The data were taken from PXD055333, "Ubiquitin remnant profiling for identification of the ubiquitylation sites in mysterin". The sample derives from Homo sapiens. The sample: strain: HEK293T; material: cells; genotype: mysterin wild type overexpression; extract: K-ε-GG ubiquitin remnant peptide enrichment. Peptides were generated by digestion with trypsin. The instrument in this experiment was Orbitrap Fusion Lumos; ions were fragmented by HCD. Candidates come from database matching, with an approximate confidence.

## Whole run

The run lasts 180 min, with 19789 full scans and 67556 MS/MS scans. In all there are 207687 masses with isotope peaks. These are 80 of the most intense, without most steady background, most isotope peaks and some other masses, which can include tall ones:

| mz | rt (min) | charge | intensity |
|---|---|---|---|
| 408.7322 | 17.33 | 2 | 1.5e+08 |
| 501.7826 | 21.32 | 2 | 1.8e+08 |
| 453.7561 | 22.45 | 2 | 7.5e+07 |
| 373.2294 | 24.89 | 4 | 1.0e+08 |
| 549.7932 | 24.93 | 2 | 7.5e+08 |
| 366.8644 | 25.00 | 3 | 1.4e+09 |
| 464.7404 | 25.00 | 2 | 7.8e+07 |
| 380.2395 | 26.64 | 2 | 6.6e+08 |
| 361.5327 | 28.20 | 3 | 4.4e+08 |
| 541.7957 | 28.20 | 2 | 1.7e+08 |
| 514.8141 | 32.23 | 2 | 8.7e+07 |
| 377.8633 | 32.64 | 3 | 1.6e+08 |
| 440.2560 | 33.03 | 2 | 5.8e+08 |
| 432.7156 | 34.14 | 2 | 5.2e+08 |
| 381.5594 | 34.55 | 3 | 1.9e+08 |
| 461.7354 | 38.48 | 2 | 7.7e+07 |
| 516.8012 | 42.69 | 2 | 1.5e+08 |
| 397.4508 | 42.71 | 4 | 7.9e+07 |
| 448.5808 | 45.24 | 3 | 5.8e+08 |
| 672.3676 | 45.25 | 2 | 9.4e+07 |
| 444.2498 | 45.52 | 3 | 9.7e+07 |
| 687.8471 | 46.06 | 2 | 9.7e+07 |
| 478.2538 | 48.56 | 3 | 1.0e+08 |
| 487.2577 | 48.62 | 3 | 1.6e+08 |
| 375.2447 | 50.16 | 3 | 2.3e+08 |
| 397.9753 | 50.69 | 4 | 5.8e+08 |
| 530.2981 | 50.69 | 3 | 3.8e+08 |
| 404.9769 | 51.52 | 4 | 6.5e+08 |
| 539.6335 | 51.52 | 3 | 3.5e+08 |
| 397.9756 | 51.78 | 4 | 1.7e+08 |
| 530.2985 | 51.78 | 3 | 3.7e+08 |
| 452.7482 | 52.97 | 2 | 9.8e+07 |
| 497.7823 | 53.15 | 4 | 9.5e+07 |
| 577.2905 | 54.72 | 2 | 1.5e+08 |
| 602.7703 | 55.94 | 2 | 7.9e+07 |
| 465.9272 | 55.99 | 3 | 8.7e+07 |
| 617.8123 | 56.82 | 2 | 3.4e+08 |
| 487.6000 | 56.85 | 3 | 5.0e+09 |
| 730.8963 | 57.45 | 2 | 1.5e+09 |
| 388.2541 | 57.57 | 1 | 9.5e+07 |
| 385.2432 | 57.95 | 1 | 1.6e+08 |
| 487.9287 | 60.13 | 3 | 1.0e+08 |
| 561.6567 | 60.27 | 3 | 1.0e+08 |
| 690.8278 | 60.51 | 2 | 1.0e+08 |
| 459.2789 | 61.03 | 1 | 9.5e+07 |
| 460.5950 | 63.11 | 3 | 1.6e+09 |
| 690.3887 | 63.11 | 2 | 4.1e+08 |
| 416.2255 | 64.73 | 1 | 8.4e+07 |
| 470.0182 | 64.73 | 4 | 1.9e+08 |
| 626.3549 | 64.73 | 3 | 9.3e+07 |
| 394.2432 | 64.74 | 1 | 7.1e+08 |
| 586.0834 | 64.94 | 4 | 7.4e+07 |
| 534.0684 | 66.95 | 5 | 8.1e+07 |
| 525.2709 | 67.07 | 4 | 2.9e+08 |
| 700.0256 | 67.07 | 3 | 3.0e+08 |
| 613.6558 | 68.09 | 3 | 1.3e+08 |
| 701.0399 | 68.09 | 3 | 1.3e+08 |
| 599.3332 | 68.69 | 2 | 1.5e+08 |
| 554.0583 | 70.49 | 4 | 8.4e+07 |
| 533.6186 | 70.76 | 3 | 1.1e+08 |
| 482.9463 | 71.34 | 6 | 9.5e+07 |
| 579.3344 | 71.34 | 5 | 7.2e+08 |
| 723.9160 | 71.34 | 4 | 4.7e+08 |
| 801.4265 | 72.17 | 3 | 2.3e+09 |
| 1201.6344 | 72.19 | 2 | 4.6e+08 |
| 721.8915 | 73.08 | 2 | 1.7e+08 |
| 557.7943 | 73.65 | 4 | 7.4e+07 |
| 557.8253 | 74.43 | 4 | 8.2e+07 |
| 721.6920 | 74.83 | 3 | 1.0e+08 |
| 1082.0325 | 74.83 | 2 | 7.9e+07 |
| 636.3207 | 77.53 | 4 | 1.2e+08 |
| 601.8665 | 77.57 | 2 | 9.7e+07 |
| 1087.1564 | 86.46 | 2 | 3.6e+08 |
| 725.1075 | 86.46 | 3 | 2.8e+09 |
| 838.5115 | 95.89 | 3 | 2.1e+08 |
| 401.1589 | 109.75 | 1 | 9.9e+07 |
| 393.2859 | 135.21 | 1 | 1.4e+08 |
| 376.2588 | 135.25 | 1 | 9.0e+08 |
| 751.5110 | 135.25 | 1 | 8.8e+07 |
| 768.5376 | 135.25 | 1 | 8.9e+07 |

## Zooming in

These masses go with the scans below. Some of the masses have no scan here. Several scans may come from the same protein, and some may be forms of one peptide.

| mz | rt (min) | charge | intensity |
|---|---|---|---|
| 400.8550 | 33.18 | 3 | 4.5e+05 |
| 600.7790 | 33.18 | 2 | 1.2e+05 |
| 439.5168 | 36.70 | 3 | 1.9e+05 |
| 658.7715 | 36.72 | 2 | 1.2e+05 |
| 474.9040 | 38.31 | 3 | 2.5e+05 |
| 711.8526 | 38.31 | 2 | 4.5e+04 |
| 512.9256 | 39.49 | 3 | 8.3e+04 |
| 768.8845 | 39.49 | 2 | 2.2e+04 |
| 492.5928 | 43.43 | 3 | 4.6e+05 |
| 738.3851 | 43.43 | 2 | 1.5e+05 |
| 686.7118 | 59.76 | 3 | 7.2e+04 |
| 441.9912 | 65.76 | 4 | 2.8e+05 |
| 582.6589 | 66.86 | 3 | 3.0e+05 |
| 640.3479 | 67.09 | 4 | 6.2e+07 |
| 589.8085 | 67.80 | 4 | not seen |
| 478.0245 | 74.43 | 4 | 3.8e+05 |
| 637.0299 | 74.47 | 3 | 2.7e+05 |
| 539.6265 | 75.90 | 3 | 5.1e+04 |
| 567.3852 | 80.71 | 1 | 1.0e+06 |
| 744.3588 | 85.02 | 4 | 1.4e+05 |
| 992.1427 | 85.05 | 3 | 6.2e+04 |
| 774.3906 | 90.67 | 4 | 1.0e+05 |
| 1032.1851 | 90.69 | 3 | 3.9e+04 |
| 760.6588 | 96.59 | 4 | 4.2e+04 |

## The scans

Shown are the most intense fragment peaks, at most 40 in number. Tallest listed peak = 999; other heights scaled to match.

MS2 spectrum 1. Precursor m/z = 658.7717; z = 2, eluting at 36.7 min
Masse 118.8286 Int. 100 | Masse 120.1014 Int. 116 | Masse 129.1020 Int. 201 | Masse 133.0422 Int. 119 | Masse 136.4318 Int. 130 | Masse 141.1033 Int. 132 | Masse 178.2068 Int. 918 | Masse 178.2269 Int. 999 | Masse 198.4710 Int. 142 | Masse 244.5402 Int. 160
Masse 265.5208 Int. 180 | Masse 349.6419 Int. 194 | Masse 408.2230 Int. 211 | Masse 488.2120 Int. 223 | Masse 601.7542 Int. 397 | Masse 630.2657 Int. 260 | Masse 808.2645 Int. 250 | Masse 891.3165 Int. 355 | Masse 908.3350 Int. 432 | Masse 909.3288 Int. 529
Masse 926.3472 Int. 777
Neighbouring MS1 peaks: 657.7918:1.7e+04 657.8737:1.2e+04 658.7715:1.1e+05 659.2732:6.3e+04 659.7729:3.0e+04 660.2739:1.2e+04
Proposed peptide: SREDC[Carbamidomethyl]C[Carbamidomethyl]TK[GG]F - 0.90
Fragment assignments: 408.22 [y2] | 488.21 [b4] | 808.26 [b6] | 909.33 [b7] | 926.35 [y6-18] | 891.32 [b7-18] | 133.04 [immonium C(cam)]

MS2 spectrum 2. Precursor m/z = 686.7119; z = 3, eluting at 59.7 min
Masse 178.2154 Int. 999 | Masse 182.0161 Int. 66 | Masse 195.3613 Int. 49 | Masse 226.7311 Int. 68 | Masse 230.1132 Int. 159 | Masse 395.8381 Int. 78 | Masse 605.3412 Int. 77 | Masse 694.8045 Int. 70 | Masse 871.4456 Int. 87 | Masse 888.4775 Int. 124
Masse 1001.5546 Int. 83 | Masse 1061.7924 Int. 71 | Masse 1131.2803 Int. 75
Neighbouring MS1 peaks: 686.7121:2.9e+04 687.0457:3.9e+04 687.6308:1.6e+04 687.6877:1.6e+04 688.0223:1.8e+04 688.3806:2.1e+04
Proposed peptide: TQTVSINK[GG]AINTQEVAVK - 0.60; alternatively other - 0.40
Fragment assignments: 888.48 [y8] | 1001.55 [y9] | 230.11 [b2] | 871.45 [b15(2+)]

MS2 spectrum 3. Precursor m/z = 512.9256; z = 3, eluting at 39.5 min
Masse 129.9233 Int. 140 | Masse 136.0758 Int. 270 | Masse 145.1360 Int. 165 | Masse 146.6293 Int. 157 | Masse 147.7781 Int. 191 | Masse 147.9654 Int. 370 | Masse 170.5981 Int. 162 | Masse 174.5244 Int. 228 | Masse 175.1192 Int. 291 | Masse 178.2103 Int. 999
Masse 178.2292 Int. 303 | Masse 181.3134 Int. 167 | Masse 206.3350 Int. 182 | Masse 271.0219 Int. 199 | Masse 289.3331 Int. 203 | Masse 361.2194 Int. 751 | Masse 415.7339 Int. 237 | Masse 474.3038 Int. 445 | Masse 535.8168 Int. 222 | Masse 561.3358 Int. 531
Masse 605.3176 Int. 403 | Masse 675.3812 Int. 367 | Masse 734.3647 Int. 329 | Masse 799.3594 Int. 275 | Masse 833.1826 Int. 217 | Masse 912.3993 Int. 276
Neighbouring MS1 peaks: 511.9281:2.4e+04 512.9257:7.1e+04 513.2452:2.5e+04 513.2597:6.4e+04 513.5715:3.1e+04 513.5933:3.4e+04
Proposed peptide: DK[GG]ATTSGSNSISVR - 0.90
Fragment assignments: 175.12 [y1] | 361.22 [y3] | 474.30 [y4] | 561.34 [y5] | 675.38 [y6]

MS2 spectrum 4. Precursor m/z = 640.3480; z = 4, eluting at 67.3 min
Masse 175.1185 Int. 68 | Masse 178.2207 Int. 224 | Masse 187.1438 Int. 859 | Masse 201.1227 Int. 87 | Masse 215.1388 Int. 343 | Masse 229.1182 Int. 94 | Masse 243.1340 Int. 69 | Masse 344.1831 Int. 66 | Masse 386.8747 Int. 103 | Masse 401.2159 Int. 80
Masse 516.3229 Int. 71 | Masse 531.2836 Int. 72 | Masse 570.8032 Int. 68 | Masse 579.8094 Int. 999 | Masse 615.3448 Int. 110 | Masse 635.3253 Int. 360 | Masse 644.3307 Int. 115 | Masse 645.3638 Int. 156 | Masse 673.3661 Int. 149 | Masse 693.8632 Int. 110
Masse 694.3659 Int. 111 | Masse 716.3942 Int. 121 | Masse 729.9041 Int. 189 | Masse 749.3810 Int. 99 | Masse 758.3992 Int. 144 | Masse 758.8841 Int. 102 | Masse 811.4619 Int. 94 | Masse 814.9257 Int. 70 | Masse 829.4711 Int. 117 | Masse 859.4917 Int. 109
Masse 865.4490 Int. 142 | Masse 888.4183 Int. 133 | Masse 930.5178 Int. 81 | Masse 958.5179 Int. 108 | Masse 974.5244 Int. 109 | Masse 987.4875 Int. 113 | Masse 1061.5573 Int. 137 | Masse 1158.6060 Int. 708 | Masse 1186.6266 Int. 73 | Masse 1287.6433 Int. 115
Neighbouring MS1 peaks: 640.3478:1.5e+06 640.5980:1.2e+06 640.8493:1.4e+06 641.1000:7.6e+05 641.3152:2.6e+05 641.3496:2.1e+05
Proposed peptide: GVIHKDLK[GG]PENILVDNDFHIK - 0.30; alternatively GVIHK[GG]DLKPENILVDNDFHIK - 0.30; alternatively other - 0.40
Positional isomers that this scan does not fully resolve.
Fragment assignments, taking the likeliest candidate: 888.42 [y7] | 987.49 [y8] | 673.37 [b11(2+)] | 729.90 [b12(2+)]

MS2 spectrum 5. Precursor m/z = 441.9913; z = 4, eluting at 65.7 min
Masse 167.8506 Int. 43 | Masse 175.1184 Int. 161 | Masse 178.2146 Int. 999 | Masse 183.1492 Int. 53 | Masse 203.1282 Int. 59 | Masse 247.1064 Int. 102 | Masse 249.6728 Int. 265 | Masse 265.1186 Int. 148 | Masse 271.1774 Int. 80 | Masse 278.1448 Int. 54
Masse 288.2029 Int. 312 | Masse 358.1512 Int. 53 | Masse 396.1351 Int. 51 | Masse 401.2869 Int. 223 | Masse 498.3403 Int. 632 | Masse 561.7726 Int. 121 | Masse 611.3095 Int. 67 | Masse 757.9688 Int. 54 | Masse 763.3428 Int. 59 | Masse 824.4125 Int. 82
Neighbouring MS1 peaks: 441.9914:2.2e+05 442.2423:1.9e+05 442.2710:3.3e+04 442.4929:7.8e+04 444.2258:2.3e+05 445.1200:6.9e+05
Proposed peptide: EYLK[GG]GHYYVPLLR - 0.90
Fragment assignments: 175.12 [y1] | 288.20 [y2] | 401.29 [y3] | 498.34 [y4] | 249.67 [y4(2+)] | 271.18 [y2-17] | 824.41 [b6-18] | 265.12 [a2] | 358.15 [int. GHY]

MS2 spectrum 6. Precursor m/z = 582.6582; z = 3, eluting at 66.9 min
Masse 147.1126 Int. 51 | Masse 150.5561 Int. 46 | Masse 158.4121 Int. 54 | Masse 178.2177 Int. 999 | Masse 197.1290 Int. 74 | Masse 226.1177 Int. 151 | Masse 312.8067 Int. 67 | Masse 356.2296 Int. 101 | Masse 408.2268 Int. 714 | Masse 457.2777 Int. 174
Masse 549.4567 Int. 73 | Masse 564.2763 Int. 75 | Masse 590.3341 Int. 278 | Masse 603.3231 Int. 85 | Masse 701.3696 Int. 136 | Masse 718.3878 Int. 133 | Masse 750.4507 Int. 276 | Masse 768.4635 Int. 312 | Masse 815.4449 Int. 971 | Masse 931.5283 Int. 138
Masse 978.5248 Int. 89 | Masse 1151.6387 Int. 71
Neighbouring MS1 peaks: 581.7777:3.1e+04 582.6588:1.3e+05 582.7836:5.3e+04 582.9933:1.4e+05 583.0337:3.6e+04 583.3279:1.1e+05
Proposed peptide: K[GG]LTPITYPQGLAMAK - 0.99
Fragment assignments: 147.11 [y1] | 590.33 [y6] | 718.39 [y7] | 815.44 [y8] | 408.23 [y8(2+)] | 356.23 [b2] | 457.28 [b3] | 768.46 [b6] | 931.53 [b7] | 701.37 [y7-17] | 750.45 [b6-18] | 226.12 [int. PQ]

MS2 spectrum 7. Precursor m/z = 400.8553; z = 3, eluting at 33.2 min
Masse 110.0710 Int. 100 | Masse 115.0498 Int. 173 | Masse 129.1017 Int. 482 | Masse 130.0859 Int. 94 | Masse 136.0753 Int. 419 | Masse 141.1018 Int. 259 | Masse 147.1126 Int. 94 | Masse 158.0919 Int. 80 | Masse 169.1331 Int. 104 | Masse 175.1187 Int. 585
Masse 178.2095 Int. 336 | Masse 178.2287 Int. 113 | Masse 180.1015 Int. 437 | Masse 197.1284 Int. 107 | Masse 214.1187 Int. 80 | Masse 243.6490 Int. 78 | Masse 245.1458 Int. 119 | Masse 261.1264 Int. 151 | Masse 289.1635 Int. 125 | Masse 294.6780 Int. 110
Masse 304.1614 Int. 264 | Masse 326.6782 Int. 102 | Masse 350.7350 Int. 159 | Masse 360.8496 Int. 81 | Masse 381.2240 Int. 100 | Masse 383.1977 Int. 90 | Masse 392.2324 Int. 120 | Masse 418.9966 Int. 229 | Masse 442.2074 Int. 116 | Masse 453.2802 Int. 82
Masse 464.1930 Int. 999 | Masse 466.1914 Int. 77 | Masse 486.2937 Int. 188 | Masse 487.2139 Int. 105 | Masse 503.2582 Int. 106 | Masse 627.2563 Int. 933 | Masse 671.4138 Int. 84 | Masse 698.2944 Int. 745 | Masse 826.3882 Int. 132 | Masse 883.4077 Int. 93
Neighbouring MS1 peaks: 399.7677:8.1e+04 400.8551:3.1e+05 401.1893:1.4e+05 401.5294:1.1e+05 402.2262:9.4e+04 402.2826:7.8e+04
Proposed peptide: LM[Oxidation]K[GG]AYC[Carbamidomethyl]ER - 0.99
Fragment assignments: 175.12 [y1] | 304.16 [y2] | 464.19 [y3] | 627.26 [y4] | 698.29 [y5] | 261.13 [b2] | 503.26 [b3] | 158.09 [y1-17] | 197.13 [b2-64] | 136.08 [immonium Y]

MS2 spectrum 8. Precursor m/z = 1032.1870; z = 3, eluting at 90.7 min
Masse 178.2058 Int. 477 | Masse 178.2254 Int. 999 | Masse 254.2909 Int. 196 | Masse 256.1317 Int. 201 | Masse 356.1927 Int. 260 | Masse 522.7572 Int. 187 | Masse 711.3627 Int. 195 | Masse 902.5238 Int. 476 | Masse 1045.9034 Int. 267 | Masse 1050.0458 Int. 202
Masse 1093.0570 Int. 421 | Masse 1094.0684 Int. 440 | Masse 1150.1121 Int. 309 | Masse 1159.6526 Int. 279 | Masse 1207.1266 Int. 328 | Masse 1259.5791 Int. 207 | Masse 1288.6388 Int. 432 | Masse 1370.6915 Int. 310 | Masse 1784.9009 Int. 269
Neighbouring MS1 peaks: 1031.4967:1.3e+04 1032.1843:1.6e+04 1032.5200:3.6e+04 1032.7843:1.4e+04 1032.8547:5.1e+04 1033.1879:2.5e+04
Proposed peptide: NLQYYDISAK[GG]SNYNFEKPFLWLAR - 0.90
Fragment assignments: 902.52 [y7] | 1159.65 [y9] | 1784.90 [y14] | 1093.06 [y17(2+)] | 1207.13 [y19(2+)] | 1288.64 [y20(2+)] | 356.19 [b3]

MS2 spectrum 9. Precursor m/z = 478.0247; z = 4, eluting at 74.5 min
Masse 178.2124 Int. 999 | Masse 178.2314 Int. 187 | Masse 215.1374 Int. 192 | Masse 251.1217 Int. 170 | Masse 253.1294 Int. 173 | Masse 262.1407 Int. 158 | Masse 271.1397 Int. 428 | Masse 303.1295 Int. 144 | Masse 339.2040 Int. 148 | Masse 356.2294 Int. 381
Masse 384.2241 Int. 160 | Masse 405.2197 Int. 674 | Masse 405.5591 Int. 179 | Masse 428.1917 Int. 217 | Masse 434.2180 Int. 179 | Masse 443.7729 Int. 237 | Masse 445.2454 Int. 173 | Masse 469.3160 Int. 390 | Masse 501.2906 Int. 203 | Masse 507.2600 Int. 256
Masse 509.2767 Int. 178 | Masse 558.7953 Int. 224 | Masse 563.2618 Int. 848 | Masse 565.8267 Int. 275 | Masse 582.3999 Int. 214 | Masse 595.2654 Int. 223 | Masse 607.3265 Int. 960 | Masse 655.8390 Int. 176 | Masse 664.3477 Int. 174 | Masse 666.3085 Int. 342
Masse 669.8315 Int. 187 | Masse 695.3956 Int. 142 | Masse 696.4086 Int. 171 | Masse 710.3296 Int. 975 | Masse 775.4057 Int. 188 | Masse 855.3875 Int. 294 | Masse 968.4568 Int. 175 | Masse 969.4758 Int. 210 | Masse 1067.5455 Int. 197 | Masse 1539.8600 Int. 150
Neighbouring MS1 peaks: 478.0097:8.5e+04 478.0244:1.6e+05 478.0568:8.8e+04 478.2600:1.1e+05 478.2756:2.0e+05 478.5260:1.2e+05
Proposed peptide: LK[GG]LLNPDDLREEIVK - 0.99
Fragment assignments: 443.77 [y7(2+)] | 501.29 [y8(2+)] | 558.80 [y9(2+)] | 607.33 [y10(2+)] | 405.22 [y10(3+)] | 664.35 [y11(2+)] | 356.23 [b2] | 469.32 [b3] | 582.40 [b4] | 655.84 [y11-17(2+)] | 339.20 [b2-17]

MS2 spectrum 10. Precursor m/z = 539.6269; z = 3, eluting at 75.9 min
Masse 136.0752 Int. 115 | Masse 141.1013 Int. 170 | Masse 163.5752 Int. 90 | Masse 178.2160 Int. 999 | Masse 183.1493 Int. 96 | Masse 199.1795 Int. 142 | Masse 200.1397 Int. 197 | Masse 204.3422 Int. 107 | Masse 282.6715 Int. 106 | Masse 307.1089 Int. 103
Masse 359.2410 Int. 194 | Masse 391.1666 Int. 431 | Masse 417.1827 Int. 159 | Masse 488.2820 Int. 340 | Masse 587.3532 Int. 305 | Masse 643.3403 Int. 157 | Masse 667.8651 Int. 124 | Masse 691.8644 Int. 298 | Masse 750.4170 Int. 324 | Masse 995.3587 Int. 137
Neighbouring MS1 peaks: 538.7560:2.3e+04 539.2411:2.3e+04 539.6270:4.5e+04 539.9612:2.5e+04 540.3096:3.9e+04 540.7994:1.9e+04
Proposed peptide: APLDLDK[GG]YVEIAR - 0.90
Fragment assignments: 359.24 [y3] | 488.28 [y4] | 587.35 [y5] | 750.42 [y6] | 141.10 [a2] | 136.08 [immonium Y]

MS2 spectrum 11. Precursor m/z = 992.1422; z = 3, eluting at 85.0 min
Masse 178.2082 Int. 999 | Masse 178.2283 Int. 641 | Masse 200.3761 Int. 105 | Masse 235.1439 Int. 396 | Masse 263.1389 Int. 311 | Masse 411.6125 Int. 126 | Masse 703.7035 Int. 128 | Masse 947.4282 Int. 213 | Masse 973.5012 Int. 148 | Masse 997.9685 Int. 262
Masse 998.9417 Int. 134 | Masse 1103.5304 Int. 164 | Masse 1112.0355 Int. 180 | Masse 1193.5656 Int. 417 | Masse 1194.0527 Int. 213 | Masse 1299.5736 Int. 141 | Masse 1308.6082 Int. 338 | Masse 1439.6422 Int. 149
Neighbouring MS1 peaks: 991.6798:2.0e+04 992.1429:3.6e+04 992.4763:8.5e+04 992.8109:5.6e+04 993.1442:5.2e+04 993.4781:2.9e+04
Proposed peptide: YVVDLYLNTPDK[GG]MGYDTPLHFAC[Carbamidomethyl]K - 0.90
Fragment assignments: 973.50 [y8] | 1308.61 [y11] | 1439.64 [y12] | 947.43 [y15(2+)] | 997.97 [y16(2+)] | 263.14 [b2] | 235.14 [a2]

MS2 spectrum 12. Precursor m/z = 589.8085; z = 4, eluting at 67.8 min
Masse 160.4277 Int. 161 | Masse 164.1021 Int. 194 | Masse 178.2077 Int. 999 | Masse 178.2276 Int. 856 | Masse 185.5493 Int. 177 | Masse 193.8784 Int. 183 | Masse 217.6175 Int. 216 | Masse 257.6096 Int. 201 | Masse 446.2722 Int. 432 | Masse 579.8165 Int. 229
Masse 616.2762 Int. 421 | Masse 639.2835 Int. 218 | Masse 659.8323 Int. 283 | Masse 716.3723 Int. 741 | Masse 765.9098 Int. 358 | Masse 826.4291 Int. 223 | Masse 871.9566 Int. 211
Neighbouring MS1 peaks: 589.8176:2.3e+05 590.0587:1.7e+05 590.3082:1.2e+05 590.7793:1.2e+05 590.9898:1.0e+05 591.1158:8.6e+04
Proposed peptide: VC[Carbamidomethyl]ENIPIVLC[Carbamidomethyl]GNKVDIK[GG]DR - 0.45; alternatively VC[Carbamidomethyl]ENIPIVLC[Carbamidomethyl]GNK[GG]VDIKDR - 0.45
Positional isomers that this scan does not fully resolve.
Fragment assignments, taking the likeliest candidate: 579.82 [y9(2+)] | 659.83 [y10(2+)] | 716.37 [y11(2+)] | 765.91 [y12(2+)] | 616.28 [b5]

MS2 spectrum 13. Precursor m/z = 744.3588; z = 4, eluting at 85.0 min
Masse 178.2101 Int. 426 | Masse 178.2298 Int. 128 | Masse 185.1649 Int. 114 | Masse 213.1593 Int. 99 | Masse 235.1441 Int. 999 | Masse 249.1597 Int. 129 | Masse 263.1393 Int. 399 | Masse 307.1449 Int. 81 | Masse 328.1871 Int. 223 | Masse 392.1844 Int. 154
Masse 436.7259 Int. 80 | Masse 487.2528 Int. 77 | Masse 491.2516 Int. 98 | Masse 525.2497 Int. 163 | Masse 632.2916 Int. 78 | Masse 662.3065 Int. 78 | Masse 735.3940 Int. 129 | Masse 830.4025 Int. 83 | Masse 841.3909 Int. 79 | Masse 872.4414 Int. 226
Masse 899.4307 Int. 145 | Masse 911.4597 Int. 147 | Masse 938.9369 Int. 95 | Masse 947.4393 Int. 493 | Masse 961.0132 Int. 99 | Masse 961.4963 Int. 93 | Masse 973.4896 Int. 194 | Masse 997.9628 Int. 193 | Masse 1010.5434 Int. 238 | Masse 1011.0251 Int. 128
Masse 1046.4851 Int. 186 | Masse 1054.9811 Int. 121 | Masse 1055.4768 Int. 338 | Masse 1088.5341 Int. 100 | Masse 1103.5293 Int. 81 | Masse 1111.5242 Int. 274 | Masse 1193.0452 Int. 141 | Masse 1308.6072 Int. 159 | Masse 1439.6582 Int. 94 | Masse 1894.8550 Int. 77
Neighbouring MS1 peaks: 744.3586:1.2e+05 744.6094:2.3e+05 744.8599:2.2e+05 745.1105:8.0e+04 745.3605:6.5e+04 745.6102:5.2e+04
The same neutral mass as scan 11, in a different charge state and at about the same time. Shared peaks include that scan's b2, y8, y11, y12, y15(2+) and y16(2+).
Proposed peptide: YVVDLYLNTPDK[GG]MGYDTPLHFAC[Carbamidomethyl]K - 0.99
Fragment assignments: 307.14 [y2] | 525.25 [y4] | 662.31 [y5] | 872.44 [y7] | 436.73 [y7(2+)] | 973.49 [y8] | 487.25 [y8(2+)] | 1088.53 [y9] | 1308.61 [y11] | 1439.66 [y12] | 841.39 [y13(2+)] | 947.44 [y15(2+)] | 997.96 [y16(2+)] | 1054.98 [y17(2+)] | 1111.52 [y18(2+)] | 1193.05 [y19(2+)] | 263.14 [b2] | 938.94 [y15-17(2+)] | 1046.49 [y17-17(2+)] | 235.14 [a2] | 328.19 [int. VDL] | 392.18 [int. DLY] | 491.25 [int. VDLY]

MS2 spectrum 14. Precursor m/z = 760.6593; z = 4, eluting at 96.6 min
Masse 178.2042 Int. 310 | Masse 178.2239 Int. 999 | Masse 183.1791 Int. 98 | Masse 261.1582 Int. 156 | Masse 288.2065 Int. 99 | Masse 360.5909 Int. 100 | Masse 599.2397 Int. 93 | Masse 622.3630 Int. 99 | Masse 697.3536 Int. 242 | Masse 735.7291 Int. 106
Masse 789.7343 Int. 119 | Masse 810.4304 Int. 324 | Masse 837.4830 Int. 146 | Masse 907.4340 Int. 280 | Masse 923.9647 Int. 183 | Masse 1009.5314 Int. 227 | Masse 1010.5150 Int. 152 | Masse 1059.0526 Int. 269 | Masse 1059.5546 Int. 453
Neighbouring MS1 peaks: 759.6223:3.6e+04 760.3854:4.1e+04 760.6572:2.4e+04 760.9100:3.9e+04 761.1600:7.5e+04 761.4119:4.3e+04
Proposed peptide: DLKPENILVDNDFHIK[GG]IADLGLASFK - 0.50; alternatively DLKPENILVDNDFHIKIADLGLASFK[GG] - 0.10; alternatively other - 0.40
Positional isomers that this scan does not fully resolve.
Fragment assignments, taking the likeliest candidate: 622.36 [y6] | 837.48 [y14(2+)] | 1009.53 [y17(2+)] | 1059.05 [y18(2+)] | 697.35 [b6] | 810.43 [b7] | 1059.55 [y18(2+) M+1]

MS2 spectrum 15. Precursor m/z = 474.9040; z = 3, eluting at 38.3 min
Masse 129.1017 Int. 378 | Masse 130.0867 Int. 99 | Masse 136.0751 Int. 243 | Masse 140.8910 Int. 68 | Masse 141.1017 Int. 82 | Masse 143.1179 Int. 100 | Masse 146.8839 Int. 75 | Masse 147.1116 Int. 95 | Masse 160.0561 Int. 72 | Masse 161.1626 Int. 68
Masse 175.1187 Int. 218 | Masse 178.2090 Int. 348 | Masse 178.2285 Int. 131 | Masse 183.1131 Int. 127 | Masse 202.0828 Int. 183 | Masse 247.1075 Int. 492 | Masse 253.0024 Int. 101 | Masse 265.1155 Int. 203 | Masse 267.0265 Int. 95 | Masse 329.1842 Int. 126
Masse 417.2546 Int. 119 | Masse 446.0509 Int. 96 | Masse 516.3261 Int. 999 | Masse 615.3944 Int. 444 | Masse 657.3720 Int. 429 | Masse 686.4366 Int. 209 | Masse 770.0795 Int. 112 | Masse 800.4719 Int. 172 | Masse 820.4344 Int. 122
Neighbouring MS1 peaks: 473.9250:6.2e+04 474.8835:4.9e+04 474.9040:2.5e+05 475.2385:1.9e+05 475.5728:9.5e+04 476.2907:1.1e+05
Proposed peptide: EYSNENAVVK[GG]R - 0.99
Fragment assignments: 175.12 [y1] | 417.25 [y2] | 516.33 [y3] | 615.39 [y4] | 686.44 [y5] | 800.47 [y6] | 265.12 [a2] | 202.08 [int. SN] | 136.08 [immonium Y]

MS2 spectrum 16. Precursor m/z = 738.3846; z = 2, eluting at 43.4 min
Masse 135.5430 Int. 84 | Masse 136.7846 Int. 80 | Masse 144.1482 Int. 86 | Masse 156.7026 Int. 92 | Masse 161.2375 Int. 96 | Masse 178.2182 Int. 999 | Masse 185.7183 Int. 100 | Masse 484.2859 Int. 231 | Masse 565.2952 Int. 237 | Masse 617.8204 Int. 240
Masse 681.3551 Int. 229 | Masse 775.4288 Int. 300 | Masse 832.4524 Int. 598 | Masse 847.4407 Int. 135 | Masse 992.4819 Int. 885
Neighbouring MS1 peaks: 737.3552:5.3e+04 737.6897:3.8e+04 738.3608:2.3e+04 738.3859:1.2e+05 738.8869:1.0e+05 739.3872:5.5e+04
Proposed peptide: AGLK[GG]C[Carbamidomethyl]GPITSTTR - 0.90
Fragment assignments: 565.30 [y5] | 775.43 [y7] | 832.45 [y8] | 992.48 [y9] | 617.82 [y10(2+)] | 484.29 [b4]

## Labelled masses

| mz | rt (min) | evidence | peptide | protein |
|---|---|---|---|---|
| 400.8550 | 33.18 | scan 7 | LM[Oxidation]K[GG]AYC[Carbamidomethyl]ER | SUMO2 (or a close relative) |
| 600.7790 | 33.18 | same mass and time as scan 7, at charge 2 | LM[Oxidation]K[GG]AYC[Carbamidomethyl]ER | SUMO2 (or a close relative) |
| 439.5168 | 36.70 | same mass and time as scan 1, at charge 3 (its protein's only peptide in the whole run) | SREDC[Carbamidomethyl]C[Carbamidomethyl]TK[GG]F | GPM6B (rests on one peptide) |
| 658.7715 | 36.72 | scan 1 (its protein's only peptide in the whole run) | SREDC[Carbamidomethyl]C[Carbamidomethyl]TK[GG]F | GPM6B (rests on one peptide) |
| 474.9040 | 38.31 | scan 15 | EYSNENAVVK[GG]R | RIPK1 |
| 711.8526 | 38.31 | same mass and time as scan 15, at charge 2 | EYSNENAVVK[GG]R | RIPK1 |
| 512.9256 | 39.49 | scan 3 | DK[GG]ATTSGSNSISVR | ANKLE2 |
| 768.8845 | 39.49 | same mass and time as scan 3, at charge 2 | DK[GG]ATTSGSNSISVR | ANKLE2 |
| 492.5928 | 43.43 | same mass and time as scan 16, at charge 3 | AGLK[GG]C[Carbamidomethyl]GPITSTTR | ANKLE2 |
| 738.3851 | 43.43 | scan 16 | AGLK[GG]C[Carbamidomethyl]GPITSTTR | ANKLE2 |
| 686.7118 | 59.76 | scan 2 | TQTVSINK[GG]AINTQEVAVK (uncertain) | HIP1, if the peptide is right |
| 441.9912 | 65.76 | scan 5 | EYLK[GG]GHYYVPLLR | ANKLE2 |
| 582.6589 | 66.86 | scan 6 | K[GG]LTPITYPQGLAMAK | RAC1 |
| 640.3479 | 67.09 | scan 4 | GVIHKDLK[GG]PENILVDNDFHIK (only a guess) | RIPK1, if the peptide is right |
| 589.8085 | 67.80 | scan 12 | VC[Carbamidomethyl]ENIPIVLC[Carbamidomethyl]GNKVDIK[GG]DR (site uncertain) | RAN |
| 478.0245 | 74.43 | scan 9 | LK[GG]LLNPDDLREEIVK | ANKLE2 |
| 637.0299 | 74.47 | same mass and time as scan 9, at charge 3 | LK[GG]LLNPDDLREEIVK | ANKLE2 |
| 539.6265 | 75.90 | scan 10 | APLDLDK[GG]YVEIAR | PPP6C |
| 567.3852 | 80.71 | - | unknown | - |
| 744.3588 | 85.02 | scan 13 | YVVDLYLNTPDK[GG]MGYDTPLHFAC[Carbamidomethyl]K | ANKLE2 |
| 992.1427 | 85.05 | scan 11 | YVVDLYLNTPDK[GG]MGYDTPLHFAC[Carbamidomethyl]K | ANKLE2 |
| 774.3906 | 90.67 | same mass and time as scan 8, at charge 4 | NLQYYDISAK[GG]SNYNFEKPFLWLAR | RAN |
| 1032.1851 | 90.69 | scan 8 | NLQYYDISAK[GG]SNYNFEKPFLWLAR | RAN |
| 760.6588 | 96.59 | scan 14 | DLKPENILVDNDFHIK[GG]IADLGLASFK (uncertain) | RIPK1, if the peptide is right |

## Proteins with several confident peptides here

- Scans 3, 5, 9, 11, 13 and 16: 5 peptides of Ankyrin repeat and LEM domain-containing protein 2 (ANKLE2, Q86XL3). These scans cover residues 72-99, 398-421, 470-482 and 625-638 of its 938 residues.
- Scans 8 and 12: 2 peptides of GTP-binding nuclear protein Ran (RAN, P62826). These scans cover residues 111-129 and 143-166 of its 216 residues.